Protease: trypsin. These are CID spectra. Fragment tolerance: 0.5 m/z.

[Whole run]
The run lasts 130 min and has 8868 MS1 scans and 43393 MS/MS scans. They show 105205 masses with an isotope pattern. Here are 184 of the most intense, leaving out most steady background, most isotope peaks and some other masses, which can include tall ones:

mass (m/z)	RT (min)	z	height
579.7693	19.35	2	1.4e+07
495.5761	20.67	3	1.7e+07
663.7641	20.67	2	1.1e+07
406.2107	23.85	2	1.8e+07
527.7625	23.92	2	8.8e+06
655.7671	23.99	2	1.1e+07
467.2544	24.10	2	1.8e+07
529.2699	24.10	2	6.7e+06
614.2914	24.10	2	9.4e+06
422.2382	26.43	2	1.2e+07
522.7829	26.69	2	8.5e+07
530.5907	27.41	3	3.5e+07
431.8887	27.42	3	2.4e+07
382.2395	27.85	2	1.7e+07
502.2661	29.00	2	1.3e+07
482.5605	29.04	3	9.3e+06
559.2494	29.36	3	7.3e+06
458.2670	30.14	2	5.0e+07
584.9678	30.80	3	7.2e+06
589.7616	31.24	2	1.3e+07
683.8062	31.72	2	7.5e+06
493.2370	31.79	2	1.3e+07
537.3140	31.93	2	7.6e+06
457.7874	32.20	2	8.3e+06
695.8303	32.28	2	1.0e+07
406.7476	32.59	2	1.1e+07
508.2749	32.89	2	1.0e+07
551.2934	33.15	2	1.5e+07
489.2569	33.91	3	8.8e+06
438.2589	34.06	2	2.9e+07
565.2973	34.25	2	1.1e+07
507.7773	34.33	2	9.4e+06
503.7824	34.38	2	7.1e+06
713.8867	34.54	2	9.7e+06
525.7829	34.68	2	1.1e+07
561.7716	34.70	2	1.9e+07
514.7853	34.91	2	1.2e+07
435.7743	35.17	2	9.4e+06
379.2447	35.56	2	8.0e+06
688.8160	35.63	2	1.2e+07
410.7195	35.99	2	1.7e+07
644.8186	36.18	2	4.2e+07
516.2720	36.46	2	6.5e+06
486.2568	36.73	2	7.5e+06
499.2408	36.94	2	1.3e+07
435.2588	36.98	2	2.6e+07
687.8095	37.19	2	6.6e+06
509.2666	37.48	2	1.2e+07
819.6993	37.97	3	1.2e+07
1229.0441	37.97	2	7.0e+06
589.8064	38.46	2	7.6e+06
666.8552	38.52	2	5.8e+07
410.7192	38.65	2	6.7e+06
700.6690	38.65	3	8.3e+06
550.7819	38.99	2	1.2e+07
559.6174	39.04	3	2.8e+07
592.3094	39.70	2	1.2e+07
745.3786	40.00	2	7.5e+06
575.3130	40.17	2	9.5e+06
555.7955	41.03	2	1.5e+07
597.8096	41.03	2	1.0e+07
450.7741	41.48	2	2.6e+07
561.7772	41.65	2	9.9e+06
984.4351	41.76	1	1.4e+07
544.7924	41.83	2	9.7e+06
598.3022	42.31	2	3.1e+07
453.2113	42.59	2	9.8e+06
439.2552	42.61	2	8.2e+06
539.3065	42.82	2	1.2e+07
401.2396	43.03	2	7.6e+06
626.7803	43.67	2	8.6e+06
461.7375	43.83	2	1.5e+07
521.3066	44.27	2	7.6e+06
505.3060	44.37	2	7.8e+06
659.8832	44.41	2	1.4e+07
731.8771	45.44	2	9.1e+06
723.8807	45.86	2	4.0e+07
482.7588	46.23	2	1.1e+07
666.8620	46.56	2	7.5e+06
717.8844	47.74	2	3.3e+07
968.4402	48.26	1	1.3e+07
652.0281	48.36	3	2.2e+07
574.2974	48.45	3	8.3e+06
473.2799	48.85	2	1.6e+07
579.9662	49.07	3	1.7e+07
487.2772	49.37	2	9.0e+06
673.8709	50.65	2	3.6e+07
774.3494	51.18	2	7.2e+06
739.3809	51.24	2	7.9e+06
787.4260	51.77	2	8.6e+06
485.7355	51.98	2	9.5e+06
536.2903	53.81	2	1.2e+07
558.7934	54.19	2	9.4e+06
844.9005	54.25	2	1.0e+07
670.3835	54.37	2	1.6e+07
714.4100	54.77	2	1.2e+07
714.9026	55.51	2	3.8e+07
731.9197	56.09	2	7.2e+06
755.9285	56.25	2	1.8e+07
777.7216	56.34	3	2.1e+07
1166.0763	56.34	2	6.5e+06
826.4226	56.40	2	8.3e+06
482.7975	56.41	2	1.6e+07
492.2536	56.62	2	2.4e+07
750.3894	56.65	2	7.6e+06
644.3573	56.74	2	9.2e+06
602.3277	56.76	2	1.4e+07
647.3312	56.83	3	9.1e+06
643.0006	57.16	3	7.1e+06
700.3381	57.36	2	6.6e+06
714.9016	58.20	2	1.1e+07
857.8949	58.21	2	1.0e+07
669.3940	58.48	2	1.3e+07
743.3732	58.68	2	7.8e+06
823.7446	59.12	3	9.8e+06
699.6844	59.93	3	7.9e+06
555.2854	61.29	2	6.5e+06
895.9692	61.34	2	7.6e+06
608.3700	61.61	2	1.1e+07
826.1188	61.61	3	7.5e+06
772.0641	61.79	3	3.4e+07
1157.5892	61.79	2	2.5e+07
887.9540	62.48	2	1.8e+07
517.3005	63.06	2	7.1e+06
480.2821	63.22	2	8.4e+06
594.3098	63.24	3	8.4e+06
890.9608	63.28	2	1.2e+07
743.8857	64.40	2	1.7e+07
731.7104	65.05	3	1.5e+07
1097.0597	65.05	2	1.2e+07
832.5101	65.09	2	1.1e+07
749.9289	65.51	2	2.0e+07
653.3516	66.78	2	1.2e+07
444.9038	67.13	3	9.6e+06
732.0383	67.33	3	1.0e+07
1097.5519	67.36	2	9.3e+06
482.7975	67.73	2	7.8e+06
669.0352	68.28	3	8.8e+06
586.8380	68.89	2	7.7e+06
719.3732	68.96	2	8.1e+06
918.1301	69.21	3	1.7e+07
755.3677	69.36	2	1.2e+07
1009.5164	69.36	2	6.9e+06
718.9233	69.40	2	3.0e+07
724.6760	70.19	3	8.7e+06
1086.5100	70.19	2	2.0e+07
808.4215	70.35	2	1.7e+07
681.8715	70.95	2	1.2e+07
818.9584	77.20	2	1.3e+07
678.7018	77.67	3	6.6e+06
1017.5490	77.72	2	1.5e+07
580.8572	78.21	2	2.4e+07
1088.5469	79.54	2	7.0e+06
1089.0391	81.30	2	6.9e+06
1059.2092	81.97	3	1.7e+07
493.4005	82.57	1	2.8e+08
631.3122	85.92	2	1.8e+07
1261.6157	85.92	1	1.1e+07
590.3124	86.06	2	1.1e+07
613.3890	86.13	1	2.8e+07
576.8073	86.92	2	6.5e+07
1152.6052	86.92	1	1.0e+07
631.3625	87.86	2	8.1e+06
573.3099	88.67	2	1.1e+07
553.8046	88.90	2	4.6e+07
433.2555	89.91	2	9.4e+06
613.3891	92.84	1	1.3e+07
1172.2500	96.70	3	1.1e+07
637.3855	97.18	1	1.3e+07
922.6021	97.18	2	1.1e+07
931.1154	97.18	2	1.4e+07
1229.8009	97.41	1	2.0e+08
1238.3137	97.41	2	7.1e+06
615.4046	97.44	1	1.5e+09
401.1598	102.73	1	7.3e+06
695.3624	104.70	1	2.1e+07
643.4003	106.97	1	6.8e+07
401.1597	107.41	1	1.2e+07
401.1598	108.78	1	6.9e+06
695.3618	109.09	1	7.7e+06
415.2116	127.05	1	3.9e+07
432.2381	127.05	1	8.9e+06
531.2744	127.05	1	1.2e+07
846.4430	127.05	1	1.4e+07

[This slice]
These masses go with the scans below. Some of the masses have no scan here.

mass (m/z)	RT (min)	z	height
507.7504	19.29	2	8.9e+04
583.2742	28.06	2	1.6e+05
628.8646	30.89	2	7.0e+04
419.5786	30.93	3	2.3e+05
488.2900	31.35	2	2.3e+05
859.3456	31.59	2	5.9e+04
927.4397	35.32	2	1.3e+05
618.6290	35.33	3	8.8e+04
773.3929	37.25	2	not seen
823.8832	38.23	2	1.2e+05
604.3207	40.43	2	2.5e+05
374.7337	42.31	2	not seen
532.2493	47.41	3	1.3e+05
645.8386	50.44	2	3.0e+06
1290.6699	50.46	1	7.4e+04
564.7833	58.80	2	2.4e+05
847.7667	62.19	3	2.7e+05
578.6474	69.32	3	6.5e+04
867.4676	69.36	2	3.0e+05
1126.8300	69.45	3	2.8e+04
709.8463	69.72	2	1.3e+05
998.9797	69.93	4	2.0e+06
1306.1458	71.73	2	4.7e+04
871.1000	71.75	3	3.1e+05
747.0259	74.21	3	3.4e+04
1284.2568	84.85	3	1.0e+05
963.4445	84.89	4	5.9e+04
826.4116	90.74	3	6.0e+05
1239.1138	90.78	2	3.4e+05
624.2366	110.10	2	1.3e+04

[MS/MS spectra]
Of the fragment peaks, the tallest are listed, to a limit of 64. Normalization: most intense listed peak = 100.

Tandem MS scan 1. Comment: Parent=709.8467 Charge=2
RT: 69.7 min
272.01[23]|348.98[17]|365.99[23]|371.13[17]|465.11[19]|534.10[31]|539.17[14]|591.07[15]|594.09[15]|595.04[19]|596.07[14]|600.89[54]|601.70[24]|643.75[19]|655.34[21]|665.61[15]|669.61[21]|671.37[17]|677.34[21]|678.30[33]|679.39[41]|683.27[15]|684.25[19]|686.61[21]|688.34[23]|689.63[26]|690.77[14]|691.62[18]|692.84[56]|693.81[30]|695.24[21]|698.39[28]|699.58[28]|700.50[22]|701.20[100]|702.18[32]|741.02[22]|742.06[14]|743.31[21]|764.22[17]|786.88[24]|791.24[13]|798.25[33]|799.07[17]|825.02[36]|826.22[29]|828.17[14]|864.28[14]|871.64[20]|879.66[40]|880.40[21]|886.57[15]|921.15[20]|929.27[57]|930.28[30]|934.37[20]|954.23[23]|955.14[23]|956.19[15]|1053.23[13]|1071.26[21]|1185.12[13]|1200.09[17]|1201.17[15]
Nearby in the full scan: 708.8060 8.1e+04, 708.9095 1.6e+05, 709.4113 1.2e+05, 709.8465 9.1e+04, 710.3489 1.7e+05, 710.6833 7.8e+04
Peptide matches:
1) AFFVEFSELDSK (very strong, 99%)
What each peak is:
| m/z | ion |
|---|---|
| 348.98 | y3 |
| 591.07 | y5 |
| 678.30 | y6 |
| 825.02 | y7 |
| 954.23 | y8 |
| 1053.23 | y9 |
| 600.89 | y10 2+ |
| 365.99 | b3 |
| 465.11 | b4 |
| 594.09 | b5 |
| 741.02 | b6 |
| 828.17 | b7 |

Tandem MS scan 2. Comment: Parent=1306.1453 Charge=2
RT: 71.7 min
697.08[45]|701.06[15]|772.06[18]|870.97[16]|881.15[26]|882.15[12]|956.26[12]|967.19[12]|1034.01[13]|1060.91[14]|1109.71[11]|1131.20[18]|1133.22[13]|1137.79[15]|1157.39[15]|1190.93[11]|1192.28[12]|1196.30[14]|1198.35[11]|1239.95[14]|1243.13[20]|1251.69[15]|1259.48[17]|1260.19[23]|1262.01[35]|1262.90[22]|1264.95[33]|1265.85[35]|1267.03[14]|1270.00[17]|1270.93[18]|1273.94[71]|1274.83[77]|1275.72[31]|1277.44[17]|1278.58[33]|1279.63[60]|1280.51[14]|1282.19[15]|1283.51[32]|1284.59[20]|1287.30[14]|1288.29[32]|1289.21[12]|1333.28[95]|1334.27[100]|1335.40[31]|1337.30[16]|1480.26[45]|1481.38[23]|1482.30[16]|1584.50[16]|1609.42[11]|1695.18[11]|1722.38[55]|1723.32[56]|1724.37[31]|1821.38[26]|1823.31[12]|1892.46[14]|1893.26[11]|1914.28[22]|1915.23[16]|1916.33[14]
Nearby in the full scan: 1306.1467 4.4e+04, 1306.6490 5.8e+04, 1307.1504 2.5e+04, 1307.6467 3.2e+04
Peptide matches:
1) M[+15.9949]TGADGGLAVNQFPLNQAISSYGVGK (strong, 90%)
What each peak is:
| m/z | ion |
|---|---|
| 697.08 | y7 |
| 881.15 | y9 |
| 1333.28 | y13 |
| 1131.20 | b12 |
| 1278.58 | b13 |
| 701.06 | b8-H2O |
| 772.06 | b9-H2O |
| 870.97 | b10-H2O |
| 1260.19 | b13-H2O |
| 1584.50 | b16-H2O |
| 882.15 | y9 M+1 |

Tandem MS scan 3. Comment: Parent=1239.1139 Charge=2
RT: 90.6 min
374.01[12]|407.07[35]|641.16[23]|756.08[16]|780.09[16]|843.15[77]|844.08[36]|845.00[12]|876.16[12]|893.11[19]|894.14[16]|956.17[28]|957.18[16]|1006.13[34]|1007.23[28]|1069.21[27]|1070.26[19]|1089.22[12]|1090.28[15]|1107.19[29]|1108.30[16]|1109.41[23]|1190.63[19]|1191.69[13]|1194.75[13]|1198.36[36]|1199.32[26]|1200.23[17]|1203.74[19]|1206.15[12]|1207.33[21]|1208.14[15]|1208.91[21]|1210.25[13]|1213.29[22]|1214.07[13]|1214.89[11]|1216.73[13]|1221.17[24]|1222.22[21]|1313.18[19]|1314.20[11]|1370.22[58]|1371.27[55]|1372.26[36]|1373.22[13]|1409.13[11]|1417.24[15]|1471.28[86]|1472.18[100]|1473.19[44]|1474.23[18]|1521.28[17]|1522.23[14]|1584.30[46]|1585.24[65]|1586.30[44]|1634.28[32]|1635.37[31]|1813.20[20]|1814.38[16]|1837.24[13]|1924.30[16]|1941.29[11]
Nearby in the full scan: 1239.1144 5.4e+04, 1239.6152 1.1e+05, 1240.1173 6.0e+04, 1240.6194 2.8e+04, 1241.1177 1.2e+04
Peptide matches:
1) M[+15.9949]LLYQDIITGDELLSDSFPYK (very strong, 99%)
What each peak is:
| m/z | ion |
|---|---|
| 407.07 | y3 |
| 641.16 | y5 |
| 756.08 | y6 |
| 843.15 | y7 |
| 956.17 | y8 |
| 1069.21 | y9 |
| 1198.36 | y10 |
| 1313.18 | y11 |
| 1370.22 | y12 |
| 1471.28 | y13 |
| 1584.30 | y14 |
| 374.01 | b3 |
| 780.09 | b6 |
| 893.11 | b7 |
| 1006.13 | b8 |
| 1107.19 | b9 |
| 1521.28 | b13 |
| 876.16 | b7-NH3 |
| 1089.22 | b9-H2O |
| 1090.28 | b9-NH3 |
| 844.08 | y7 M+1 |
| 957.18 | y8 M+1 |
| 1007.23 | b8 M+1 |
| 1070.26 | y9 M+1 |
| 1108.30 | b9 M+1 |
| 1199.32 | y10 M+1 |
| 1314.20 | y11 M+1 |
| 1371.27 | y12 M+1 |
| 1522.23 | b13 M+1 |

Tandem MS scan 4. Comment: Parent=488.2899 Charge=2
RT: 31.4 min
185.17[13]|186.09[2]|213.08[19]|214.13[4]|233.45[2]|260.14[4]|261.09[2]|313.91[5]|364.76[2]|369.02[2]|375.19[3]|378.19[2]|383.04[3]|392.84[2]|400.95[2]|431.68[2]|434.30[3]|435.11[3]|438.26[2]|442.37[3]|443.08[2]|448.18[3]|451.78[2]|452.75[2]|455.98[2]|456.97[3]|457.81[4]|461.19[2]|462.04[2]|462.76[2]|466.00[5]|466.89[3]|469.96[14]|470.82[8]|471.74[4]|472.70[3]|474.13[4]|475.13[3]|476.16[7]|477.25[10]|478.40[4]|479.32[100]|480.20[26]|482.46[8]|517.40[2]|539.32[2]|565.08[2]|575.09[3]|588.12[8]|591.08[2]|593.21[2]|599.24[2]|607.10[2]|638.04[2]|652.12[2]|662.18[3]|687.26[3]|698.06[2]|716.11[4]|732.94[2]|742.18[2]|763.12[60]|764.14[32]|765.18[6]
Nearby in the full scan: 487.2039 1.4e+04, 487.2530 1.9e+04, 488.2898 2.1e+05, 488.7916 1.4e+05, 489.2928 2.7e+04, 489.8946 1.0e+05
Peptide matches:
1) IVTSTVDIK (strong, 85%)
2) another sequence or form (very weak, 15%)
What each peak is:
| m/z | ion |
|---|---|
| 260.14 | y2 |
| 375.19 | y3 |
| 575.09 | y5 |
| 662.18 | y6 |
| 763.12 | y7 |
| 213.08 | b2 |
| 313.91 | b3 |
| 400.95 | b4 |
| 716.11 | b7 |
| 383.04 | b4-H2O |
| 185.17 | a2 |
| 479.32 | prec-H2O 2+ |
| 764.14 | y7 M+1 |

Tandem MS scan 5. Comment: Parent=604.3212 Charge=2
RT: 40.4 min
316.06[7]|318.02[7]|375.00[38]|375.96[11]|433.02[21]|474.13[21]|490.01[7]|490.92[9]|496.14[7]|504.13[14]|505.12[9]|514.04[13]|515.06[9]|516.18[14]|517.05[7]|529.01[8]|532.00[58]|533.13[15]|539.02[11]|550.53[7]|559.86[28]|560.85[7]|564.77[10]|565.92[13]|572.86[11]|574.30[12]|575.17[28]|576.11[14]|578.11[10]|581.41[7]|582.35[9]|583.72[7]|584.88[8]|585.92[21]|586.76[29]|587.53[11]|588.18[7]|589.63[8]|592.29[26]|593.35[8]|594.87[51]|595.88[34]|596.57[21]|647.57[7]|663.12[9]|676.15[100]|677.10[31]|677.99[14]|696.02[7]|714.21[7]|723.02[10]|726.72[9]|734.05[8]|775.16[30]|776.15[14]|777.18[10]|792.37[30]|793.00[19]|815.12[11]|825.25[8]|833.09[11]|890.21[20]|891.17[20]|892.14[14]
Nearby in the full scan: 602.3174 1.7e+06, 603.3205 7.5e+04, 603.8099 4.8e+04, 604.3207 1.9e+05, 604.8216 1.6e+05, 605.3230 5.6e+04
Peptide matches:
1) GPYDVTTVTVR (very strong, 99%)
What each peak is:
| m/z | ion |
|---|---|
| 375.00 | y3 |
| 474.13 | y4 |
| 575.17 | y5 |
| 676.15 | y6 |
| 775.16 | y7 |
| 890.21 | y8 |
| 318.02 | b3 |
| 433.02 | b4 |
| 532.00 | b5 |
| 734.05 | b7 |
| 514.04 | b5-H2O |
| 815.12 | b8-H2O |
| 594.87 | prec-H2O 2+ |
| 375.96 | y3 M+1 |
| 533.13 | b5 M+1 |
| 677.10 | y6 M+1 |
| 776.15 | y7 M+1 |

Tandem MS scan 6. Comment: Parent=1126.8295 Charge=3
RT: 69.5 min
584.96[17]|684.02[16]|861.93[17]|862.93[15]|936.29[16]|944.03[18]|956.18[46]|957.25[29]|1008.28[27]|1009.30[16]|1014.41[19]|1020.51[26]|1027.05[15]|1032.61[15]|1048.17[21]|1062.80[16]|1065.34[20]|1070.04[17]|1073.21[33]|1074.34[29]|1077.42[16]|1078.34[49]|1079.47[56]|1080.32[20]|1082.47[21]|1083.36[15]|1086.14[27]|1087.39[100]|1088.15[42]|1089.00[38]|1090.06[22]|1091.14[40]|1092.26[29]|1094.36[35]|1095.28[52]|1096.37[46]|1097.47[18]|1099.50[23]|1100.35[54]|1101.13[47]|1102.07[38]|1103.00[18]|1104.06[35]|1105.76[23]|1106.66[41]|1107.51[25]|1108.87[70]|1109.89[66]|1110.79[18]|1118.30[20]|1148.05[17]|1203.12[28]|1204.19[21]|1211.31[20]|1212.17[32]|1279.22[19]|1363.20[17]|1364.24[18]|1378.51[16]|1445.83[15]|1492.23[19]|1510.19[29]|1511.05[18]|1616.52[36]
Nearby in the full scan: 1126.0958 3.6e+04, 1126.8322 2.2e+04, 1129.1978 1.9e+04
Peptide matches:
1) SRDEEEDRVSFFASEFPM[+15.9949]DDLNDDVLER (very weak, 20%)
2) M[+15.9949]SYGESEYGGSGIESDETGYGNRSEYGKPKK (very weak, 5%)
3) another sequence or form (moderate, 75%)
What each peak is for the leading candidate:
| m/z | ion |
|---|---|
| 861.93 | y14 2+ |
| 1445.83 | y24 2+ |

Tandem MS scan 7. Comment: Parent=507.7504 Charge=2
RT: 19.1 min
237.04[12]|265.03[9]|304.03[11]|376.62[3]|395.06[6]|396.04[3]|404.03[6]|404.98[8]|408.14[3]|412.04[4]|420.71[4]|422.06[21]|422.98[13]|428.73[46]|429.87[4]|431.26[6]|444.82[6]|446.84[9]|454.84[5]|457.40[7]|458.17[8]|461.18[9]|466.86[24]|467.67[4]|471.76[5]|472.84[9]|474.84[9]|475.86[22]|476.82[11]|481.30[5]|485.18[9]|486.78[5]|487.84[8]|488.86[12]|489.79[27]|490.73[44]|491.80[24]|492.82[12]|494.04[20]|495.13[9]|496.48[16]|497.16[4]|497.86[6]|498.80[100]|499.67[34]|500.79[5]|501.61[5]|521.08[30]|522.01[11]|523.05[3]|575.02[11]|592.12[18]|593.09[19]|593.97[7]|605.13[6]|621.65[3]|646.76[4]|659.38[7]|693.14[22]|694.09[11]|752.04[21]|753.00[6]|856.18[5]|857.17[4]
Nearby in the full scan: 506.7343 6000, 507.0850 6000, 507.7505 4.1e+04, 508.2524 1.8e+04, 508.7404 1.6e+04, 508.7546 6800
Peptide matches:
1) ASYTAVM[+15.9949]QK (very strong, 99%)
What each peak is:
| m/z | ion |
|---|---|
| 422.06 | y3 |
| 521.08 | y4 |
| 592.12 | y5 |
| 693.14 | y6 |
| 856.18 | y7 |
| 428.73 | y7 2+ |
| 494.04 | b5 |
| 593.09 | b6 |
| 404.03 | y3-H2O |
| 304.03 | b3-H2O |
| 395.06 | a4 |
| 575.02 | b6-H2O or y5-NH3 |
| 498.80 | prec-H2O 2+ |
| 495.13 | b5 M+1 |
| 522.01 | y4 M+1 |
| 593.97 | b6 M+1 |
| 694.09 | y6 M+1 |

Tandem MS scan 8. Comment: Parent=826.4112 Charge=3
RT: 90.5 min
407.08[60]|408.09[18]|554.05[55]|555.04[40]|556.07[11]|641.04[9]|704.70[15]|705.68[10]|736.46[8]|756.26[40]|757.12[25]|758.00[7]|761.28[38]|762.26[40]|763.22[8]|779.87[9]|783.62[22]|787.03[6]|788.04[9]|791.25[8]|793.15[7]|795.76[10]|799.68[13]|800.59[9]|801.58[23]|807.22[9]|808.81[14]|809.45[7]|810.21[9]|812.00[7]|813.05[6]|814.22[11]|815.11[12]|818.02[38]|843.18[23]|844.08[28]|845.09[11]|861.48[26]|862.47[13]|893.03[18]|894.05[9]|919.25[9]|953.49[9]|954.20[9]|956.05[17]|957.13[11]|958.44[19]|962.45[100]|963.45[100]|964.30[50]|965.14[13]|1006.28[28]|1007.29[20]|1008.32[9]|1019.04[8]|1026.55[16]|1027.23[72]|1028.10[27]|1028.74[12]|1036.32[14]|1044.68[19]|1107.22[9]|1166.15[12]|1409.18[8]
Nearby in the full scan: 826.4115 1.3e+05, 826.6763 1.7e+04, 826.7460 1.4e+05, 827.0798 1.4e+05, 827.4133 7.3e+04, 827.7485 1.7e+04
The same neutral mass as scan 3, at another charge and at about the same time. The peaks in common include scan 3's b8, b9, y3, y5, y6, y7 and y8.
Peptide matches:
1) M[+15.9949]LLYQDIITGDELLSDSFPYK (very strong, 99%)
What each peak is:
| m/z | ion |
|---|---|
| 407.08 | y3 |
| 554.05 | y4 |
| 641.04 | y5 |
| 756.26 | y6 |
| 843.18 | y7 |
| 956.05 | y8 |
| 736.46 | y13 2+ |
| 793.15 | y14 2+ |
| 1006.28 | b8 |
| 1107.22 | b9 |
| 704.70 | b12 2+ |
| 761.28 | b13 2+ |
| 818.02 | b14 2+ |
| 861.48 | b15 2+ |
| 919.25 | b16 2+ |
| 962.45 | b17 2+ |
| 1036.32 | b18 2+ |
| 762.26 | b6-H2O |
| 808.81 | b14-H2O 2+ |
| 953.49 | b17-H2O 2+ |
| 408.09 | y3 M+1 |
| 757.12 | y6 M+1 |
| 763.22 | b6-H2O M+1 |
| 957.13 | y8 M+1 |
| 1007.29 | b8 M+1 |

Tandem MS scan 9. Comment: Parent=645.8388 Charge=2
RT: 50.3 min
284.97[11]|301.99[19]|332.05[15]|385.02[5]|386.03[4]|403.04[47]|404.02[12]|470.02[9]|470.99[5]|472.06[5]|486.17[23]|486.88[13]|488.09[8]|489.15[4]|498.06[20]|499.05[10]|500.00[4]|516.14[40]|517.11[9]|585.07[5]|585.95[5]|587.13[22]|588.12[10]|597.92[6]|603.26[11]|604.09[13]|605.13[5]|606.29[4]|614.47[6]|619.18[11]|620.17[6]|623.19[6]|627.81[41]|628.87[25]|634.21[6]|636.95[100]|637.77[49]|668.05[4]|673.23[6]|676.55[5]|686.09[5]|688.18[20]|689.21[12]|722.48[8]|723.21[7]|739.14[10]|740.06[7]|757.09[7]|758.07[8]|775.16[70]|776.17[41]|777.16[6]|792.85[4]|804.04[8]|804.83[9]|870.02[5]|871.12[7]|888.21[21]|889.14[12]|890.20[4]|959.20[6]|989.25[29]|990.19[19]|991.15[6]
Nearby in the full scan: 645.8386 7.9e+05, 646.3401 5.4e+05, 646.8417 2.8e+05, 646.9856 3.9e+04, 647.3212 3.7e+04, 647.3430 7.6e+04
Peptide matches:
1) WDTISTAIANAK (very strong, 99%)
What each peak is:
| m/z | ion |
|---|---|
| 332.05 | y3 |
| 587.13 | y6 |
| 688.18 | y7 |
| 989.25 | y10 |
| 301.99 | b2 |
| 603.26 | b5 |
| 959.20 | b9 |
| 585.07 | b5-H2O |
| 686.09 | b6-H2O |
| 403.04 | y4 or b3 |
| 498.06 | b4-H2O or y5-H2O |
| 516.14 | y5 or b4 |
| 775.16 | y8 or b7 |
| 888.21 | b8 or y9 |
| 636.95 | prec-H2O 2+ |
| 588.12 | y6 M+1 |
| 689.21 | y7 M+1 |
| 990.19 | y10 M+1 |

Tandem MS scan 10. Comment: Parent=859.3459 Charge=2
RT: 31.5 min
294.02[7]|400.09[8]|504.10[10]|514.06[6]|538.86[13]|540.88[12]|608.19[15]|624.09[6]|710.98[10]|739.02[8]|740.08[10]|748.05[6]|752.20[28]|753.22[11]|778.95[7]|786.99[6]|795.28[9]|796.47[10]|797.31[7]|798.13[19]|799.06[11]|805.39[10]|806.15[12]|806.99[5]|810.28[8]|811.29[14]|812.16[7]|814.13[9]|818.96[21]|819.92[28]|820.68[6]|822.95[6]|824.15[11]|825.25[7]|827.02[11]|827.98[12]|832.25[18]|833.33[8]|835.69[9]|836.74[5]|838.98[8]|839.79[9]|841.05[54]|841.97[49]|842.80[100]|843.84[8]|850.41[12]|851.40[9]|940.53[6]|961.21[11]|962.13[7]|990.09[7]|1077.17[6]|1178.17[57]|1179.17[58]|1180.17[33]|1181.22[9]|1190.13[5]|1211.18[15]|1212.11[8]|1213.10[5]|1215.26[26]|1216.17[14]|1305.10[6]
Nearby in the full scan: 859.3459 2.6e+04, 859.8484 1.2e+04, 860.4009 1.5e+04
Peptide matches:
1) GPEEDNDYSSTNDFK (strong, 90%)
What each peak is:
| m/z | ion |
|---|---|
| 294.02 | y2 |
| 798.13 | y7 |
| 961.21 | y8 |
| 538.86 | y9 2+ |
| 850.41 | prec-H2O 2+ |
| 799.06 | y7 M+1 |
| 962.13 | y8 M+1 |

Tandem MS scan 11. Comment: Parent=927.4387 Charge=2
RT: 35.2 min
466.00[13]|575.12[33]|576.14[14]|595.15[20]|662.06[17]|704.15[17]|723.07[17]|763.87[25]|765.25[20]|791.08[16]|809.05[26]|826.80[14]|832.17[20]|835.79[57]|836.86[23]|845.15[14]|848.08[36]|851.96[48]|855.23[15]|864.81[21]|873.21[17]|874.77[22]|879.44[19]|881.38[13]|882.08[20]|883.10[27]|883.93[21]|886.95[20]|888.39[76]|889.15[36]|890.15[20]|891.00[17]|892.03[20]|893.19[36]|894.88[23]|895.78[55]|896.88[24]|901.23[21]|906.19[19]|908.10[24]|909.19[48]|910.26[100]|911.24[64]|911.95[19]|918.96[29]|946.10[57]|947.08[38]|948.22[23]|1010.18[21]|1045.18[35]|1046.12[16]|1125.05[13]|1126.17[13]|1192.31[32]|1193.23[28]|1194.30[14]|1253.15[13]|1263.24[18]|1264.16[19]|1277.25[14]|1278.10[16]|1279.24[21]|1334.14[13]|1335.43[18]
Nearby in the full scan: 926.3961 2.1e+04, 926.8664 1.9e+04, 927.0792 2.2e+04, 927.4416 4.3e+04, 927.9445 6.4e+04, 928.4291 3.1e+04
Peptide matches:
1) TAEAM[+15.9949]AAFVNQEGGTNVK (strong, 90%)
What each peak is:
| m/z | ion |
|---|---|
| 575.12 | y6 |
| 704.15 | y7 |
| 832.17 | y8 |
| 946.10 | y9 |
| 1045.18 | y10 |
| 1192.31 | y11 |
| 1263.24 | y12 |
| 662.06 | b7 |
| 809.05 | b8 |
| 908.10 | b9 |
| 1279.24 | b12 |
| 791.08 | b8-H2O |
| 576.14 | y6 M+1 |
| 947.08 | y9 M+1 |
| 1046.12 | y10 M+1 |
| 1193.23 | y11 M+1 |

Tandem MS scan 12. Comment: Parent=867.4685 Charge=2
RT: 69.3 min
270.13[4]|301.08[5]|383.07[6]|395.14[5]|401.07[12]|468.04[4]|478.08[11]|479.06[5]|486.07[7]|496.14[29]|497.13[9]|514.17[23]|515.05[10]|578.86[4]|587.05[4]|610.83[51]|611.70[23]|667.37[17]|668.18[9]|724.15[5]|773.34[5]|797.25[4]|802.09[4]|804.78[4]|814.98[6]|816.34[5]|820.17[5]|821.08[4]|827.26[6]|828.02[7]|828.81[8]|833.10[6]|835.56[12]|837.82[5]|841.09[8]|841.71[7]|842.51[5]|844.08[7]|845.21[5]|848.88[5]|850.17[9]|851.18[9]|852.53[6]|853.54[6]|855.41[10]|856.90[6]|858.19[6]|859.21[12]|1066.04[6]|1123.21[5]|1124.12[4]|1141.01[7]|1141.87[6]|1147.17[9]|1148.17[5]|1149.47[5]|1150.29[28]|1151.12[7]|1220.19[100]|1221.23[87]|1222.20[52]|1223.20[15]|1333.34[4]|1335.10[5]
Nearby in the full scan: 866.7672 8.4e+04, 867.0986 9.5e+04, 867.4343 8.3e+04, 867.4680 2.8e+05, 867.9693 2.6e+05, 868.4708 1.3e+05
Peptide matches:
1) TSVLLPGFQQDLIM[+15.9949]R (very strong, 99%)
What each peak is:
| m/z | ion |
|---|---|
| 1220.19 | y10 |
| 610.83 | y10 2+ |
| 667.37 | y11 2+ |
| 401.07 | b4 |
| 514.17 | b5 |
| 270.13 | b3-H2O |
| 383.07 | b4-H2O |
| 496.14 | b5-H2O |
| 797.25 | b8-H2O |
| 486.07 | a5 |
| 859.21 | prec-NH3 2+ |
| 497.13 | b5-H2O M+1 |
| 515.05 | b5 M+1 |
| 1221.23 | y10 M+1 |

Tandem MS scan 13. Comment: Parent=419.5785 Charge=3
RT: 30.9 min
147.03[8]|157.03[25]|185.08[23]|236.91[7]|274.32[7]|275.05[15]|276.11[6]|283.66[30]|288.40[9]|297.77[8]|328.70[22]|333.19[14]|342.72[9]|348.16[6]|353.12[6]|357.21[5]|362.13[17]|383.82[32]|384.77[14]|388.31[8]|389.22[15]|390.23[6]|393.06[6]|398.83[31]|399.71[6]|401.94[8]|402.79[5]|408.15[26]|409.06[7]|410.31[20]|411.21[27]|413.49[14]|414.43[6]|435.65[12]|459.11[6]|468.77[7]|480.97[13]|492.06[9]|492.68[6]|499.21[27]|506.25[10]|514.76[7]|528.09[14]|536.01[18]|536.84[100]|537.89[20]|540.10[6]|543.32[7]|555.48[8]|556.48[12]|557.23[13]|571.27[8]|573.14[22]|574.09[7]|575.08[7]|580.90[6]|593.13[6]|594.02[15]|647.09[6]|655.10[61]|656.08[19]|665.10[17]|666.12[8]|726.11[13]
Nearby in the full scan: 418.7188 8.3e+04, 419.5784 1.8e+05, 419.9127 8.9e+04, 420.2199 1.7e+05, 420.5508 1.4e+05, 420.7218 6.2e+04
Peptide matches:
1) AIKEEINNVVK (very strong, 99%)
What each peak is:
| m/z | ion |
|---|---|
| 147.03 | y1 |
| 573.14 | y5 |
| 408.15 | y7 2+ |
| 536.84 | y9 2+ |
| 185.08 | b2 |
| 571.27 | b5 |
| 342.72 | b6 2+ |
| 506.25 | b9 2+ |
| 157.03 | b3 2+ or a2 |
| 574.09 | y5 M+1 |

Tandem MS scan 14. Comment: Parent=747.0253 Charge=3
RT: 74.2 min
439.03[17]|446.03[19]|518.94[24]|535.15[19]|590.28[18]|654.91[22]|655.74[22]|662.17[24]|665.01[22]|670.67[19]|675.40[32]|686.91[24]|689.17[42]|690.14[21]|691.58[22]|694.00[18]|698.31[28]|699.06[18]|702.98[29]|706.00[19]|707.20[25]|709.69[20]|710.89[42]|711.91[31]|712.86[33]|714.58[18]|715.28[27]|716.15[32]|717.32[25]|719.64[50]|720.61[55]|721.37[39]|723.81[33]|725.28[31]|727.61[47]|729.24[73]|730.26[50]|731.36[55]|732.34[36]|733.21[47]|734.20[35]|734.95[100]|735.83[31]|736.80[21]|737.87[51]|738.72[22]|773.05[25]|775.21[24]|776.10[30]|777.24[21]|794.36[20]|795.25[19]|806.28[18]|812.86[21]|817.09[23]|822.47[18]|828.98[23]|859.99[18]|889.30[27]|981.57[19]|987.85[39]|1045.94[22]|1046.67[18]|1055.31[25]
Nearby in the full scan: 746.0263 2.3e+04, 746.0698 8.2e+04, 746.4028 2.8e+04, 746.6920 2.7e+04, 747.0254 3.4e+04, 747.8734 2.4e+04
Peptide matches:
1) FQEYNQPLDDVLSGLGEGEK via the M+1 peak (moderate, 75%)
2) another sequence or form (very weak, 25%)
What each peak is:
| m/z | ion |
|---|---|
| 689.17 | y7 |
| 1045.94 | y19 2+ |
| 675.40 | b11 2+ |
| 690.14 | y7 M+1 |

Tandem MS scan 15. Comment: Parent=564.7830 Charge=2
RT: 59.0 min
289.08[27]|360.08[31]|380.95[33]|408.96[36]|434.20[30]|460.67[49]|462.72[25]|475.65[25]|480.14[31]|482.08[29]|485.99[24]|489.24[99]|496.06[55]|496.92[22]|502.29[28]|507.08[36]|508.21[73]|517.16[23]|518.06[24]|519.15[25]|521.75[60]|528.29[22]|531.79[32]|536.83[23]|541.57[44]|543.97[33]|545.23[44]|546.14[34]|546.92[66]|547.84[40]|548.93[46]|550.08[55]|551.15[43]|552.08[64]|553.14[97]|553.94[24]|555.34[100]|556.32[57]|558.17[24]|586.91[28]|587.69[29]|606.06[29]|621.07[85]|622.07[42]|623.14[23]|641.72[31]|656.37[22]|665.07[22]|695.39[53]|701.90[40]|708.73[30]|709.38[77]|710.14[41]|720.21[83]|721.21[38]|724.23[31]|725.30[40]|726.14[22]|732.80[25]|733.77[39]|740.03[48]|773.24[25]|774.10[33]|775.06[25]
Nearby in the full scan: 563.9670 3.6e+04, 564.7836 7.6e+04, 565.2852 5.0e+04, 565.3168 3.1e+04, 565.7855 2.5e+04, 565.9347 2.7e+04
Peptide matches:
1) GFGFVNFANR (very strong, 99%)
What each peak is:
| m/z | ion |
|---|---|
| 289.08 | y2 |
| 360.08 | y3 |
| 507.08 | y4 |
| 621.07 | y5 |
| 720.21 | y6 |
| 434.20 | y7 2+ |
| 462.72 | y8 2+ |
| 408.96 | b4 |
| 508.21 | b5 |
| 721.21 | y6 M+1 |

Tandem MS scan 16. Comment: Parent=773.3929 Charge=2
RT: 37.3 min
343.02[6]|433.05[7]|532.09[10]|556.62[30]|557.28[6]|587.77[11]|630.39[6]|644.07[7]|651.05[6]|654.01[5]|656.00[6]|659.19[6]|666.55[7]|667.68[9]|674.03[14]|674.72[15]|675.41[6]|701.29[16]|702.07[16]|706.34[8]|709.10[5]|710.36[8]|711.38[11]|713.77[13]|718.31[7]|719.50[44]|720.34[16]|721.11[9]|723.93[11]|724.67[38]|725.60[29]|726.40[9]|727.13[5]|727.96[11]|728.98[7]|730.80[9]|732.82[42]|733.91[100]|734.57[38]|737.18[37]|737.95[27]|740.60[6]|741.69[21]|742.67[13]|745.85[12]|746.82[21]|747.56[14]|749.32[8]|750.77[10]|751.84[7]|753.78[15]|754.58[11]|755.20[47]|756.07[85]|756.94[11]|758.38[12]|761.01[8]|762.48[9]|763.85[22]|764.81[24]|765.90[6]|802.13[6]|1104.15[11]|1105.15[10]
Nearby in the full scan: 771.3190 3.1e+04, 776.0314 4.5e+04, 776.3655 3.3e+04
Peptide matches:
1) VVTAADGGELTVEER (strong, 90%)
What each peak is:
| m/z | ion |
|---|---|
| 433.05 | y3 |
| 532.09 | y4 |
| 723.93 | y14 2+ |
| 557.28 | b6 |

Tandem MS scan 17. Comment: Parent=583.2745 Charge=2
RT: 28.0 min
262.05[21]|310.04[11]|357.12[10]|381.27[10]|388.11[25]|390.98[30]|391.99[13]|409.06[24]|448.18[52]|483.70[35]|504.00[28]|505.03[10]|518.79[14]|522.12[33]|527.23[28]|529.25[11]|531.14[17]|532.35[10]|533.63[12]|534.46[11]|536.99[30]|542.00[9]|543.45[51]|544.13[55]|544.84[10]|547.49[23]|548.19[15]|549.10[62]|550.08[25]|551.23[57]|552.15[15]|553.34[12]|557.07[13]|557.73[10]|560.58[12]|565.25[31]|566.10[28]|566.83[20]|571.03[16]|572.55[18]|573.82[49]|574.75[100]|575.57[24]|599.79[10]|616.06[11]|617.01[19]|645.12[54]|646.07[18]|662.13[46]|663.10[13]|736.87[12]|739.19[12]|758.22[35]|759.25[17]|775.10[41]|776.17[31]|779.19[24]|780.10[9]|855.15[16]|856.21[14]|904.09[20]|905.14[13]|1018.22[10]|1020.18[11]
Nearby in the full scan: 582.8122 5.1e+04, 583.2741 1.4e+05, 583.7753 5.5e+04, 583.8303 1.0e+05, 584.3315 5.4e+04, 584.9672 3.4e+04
Peptide matches:
1) M[+15.9949]NELLSEEGK (very strong, 98%)
What each peak is:
| m/z | ion |
|---|---|
| 549.10 | y5 |
| 662.13 | y6 |
| 775.10 | y7 |
| 388.11 | y7 2+ |
| 1018.22 | y9 |
| 262.05 | b2 |
| 390.98 | b3 |
| 504.00 | b4 |
| 573.82 | prec-H2O 2+ |
| 505.03 | b4 M+1 |
| 550.08 | y5 M+1 |
| 663.10 | y6 M+1 |

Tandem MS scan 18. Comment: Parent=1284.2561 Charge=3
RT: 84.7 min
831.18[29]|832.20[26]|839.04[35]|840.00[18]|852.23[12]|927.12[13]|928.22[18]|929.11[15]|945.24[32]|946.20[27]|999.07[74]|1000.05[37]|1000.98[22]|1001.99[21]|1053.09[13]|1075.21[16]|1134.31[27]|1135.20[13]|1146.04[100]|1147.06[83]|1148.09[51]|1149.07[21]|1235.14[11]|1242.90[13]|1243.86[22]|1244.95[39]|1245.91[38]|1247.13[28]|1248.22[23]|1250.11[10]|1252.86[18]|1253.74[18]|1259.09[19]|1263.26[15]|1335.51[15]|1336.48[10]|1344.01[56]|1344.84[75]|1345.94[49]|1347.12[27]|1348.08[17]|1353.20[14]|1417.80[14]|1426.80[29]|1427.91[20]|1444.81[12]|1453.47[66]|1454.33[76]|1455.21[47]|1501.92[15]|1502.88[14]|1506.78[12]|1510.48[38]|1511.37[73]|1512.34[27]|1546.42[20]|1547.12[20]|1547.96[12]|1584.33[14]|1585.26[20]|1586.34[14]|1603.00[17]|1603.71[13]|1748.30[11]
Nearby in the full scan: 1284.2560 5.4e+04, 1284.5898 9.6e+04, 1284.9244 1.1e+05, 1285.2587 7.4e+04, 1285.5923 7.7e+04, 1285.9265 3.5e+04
Peptide matches:
1) VFADTLLANPDAENIYTSNVEGGLTVFC[+57.0215]PM[+15.9949]DDAM[+15.9949]K (strong, 90%)
What each peak is:
| m/z | ion |
|---|---|
| 839.04 | y7 |
| 999.07 | y8 |
| 1146.04 | y9 |
| 1510.48 | y27 2+ |
| 1603.00 | y29 2+ |
| 831.18 | b8 |
| 945.24 | b9 |
| 1252.86 | b24 2+ |
| 1353.20 | b26 2+ |
| 1426.80 | b27 2+ |
| 1506.78 | b28 2+ |
| 928.22 | b9-NH3 |
| 1243.86 | b24-H2O 2+ |
| 1344.01 | b26-H2O 2+ |
| 1453.47 | y26 2+ or b14-H2O |
| 840.00 | y7 M+1 |
| 1000.05 | y8 M+1 |
| 1147.06 | y9 M+1 |

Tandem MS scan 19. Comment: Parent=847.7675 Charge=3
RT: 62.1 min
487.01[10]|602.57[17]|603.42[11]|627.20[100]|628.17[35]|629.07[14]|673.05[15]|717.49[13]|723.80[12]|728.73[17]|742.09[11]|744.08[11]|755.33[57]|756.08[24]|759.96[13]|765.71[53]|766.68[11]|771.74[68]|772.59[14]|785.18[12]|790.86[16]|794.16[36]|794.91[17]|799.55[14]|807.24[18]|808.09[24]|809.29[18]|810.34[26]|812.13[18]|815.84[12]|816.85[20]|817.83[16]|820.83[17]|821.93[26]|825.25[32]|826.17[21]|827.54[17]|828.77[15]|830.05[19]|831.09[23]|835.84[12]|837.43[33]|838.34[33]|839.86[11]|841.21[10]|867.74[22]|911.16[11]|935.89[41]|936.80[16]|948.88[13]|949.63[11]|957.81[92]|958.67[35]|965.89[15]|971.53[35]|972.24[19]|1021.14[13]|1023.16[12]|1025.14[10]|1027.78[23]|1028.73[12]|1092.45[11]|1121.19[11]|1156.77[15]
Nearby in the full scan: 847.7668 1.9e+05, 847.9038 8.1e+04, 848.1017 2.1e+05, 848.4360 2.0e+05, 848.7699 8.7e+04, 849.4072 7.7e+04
Peptide matches: no peptide assigned

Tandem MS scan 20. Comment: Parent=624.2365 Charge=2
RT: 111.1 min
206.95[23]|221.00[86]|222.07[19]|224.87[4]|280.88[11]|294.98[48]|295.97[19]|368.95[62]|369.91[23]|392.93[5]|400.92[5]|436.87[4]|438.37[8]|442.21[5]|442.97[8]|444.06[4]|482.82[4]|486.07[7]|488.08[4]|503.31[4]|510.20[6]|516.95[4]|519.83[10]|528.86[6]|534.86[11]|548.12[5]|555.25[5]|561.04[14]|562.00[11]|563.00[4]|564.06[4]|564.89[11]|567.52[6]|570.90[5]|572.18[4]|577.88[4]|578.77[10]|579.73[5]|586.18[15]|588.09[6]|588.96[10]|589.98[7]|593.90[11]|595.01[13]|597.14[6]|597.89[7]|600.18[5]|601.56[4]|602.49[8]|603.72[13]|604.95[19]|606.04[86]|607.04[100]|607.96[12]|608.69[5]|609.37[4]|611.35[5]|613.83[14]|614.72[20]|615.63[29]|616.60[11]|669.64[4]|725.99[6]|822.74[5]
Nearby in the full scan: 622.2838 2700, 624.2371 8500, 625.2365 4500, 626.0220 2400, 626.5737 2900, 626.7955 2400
Peptide matches: unknown

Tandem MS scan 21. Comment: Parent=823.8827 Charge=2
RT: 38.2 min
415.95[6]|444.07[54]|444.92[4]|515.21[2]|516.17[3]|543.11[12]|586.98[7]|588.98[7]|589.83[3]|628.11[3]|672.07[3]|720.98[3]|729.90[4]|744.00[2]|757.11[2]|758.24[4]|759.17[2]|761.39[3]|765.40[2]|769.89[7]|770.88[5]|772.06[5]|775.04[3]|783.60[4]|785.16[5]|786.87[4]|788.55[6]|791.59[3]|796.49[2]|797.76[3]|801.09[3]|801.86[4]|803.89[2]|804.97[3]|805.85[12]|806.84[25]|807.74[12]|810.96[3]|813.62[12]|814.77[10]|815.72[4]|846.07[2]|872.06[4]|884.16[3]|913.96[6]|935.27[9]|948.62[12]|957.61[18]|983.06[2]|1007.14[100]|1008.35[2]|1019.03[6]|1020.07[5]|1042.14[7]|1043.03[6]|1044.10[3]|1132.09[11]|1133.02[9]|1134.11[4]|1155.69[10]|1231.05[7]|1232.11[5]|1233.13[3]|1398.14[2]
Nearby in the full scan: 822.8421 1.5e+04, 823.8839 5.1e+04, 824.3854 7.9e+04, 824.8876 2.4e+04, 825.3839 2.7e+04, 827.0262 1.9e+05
Peptide matches:
1) STNIVIM[+15.9949]DSYSDSAK (strong, 90%)
What each peak is:
| m/z | ion |
|---|---|
| 1019.03 | y9 |
| 1132.09 | y10 |
| 415.95 | b4 |
| 628.11 | b6 |
| 775.04 | b7 |
| 758.24 | b7-NH3 |
| 759.17 | b7-NH3 M+1 |
| 1020.07 | y9 M+1 |
| 1133.02 | y10 M+1 |

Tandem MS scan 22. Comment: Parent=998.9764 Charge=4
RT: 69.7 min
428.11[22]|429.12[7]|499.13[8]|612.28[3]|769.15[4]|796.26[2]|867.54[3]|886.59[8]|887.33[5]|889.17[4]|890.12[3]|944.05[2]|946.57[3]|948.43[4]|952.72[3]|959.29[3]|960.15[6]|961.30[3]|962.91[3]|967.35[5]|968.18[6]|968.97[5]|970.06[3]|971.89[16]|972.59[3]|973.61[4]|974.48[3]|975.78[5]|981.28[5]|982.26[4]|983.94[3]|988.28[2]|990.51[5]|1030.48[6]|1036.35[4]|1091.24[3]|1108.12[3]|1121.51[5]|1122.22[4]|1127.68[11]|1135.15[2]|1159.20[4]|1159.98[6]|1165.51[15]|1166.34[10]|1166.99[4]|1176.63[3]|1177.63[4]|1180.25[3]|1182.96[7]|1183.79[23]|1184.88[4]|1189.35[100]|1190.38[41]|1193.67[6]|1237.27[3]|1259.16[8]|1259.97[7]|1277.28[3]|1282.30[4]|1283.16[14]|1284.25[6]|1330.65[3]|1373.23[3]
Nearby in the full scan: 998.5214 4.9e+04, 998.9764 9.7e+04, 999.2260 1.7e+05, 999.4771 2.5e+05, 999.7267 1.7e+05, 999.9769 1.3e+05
Peptide matches:
1) [+27.9949]-DAPMFVVGVNEHEYKSDLNIVSNASC[+57.0215]TTNC[+57.0215]LAPLAK (weak, 45%)
2) another sequence or form (weak, 55%)
What each peak is:
| m/z | ion |
|---|---|
| 428.11 | y4 |
| 499.13 | y5 |
| 612.28 | y6 |
| 967.35 | y18 2+ |
| 1127.68 | b30 3+ |
| 1165.51 | b31 3+ |
| 1283.16 | b35 3+ |
| 1189.35 | y22 2+ or b32 3+ |
| 429.12 | y4 M+1 |

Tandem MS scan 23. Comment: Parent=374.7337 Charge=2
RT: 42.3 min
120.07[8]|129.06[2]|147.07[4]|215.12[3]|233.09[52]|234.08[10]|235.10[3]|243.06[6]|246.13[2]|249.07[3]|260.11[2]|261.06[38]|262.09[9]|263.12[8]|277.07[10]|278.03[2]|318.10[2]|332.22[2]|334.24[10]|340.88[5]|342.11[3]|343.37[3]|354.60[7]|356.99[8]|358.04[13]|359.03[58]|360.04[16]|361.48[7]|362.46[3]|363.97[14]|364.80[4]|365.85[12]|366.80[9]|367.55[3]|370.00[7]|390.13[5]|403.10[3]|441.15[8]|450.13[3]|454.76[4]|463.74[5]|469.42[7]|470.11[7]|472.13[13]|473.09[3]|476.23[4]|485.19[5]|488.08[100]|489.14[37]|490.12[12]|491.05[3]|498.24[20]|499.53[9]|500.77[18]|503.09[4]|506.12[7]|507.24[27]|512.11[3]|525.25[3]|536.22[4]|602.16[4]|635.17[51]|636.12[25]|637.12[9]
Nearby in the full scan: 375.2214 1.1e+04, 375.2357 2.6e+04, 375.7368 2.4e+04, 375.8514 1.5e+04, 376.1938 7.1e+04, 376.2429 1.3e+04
Peptide matches: none found

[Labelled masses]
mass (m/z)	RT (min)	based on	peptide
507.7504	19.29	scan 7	ASYTAVM[+15.9949]QK
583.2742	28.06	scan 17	M[+15.9949]NELLSEEGK
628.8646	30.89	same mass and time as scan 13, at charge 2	AIKEEINNVVK
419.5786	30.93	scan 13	AIKEEINNVVK
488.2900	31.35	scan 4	IVTSTVDIK
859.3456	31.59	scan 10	GPEEDNDYSSTNDFK
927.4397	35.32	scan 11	TAEAM[+15.9949]AAFVNQEGGTNVK
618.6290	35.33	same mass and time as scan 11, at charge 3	TAEAM[+15.9949]AAFVNQEGGTNVK
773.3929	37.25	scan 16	VVTAADGGELTVEER
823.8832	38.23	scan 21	STNIVIM[+15.9949]DSYSDSAK
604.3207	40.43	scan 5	GPYDVTTVTVR
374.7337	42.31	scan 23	unassigned
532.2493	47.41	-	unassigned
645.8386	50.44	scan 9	WDTISTAIANAK
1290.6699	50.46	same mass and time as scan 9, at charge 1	WDTISTAIANAK
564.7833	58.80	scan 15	GFGFVNFANR
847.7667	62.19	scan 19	unassigned
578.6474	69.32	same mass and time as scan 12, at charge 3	TSVLLPGFQQDLIM[+15.9949]R
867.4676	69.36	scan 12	TSVLLPGFQQDLIM[+15.9949]R
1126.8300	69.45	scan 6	SRDEEEDRVSFFASEFPM[+15.9949]DDLNDDVLER (only a guess)
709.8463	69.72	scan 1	AFFVEFSELDSK
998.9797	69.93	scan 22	[+27.9949]-DAPMFVVGVNEHEYKSDLNIVSNASC[+57.0215]TTNC[+57.0215]LAPLAK (only a guess)
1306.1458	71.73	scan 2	M[+15.9949]TGADGGLAVNQFPLNQAISSYGVGK
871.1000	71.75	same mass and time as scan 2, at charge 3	M[+15.9949]TGADGGLAVNQFPLNQAISSYGVGK
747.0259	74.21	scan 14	FQEYNQPLDDVLSGLGEGEK via the M+1 peak (uncertain)
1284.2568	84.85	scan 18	VFADTLLANPDAENIYTSNVEGGLTVFC[+57.0215]PM[+15.9949]DDAM[+15.9949]K
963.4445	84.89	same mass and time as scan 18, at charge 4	VFADTLLANPDAENIYTSNVEGGLTVFC[+57.0215]PM[+15.9949]DDAM[+15.9949]K
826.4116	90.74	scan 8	M[+15.9949]LLYQDIITGDELLSDSFPYK
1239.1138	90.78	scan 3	M[+15.9949]LLYQDIITGDELLSDSFPYK
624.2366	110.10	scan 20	unassigned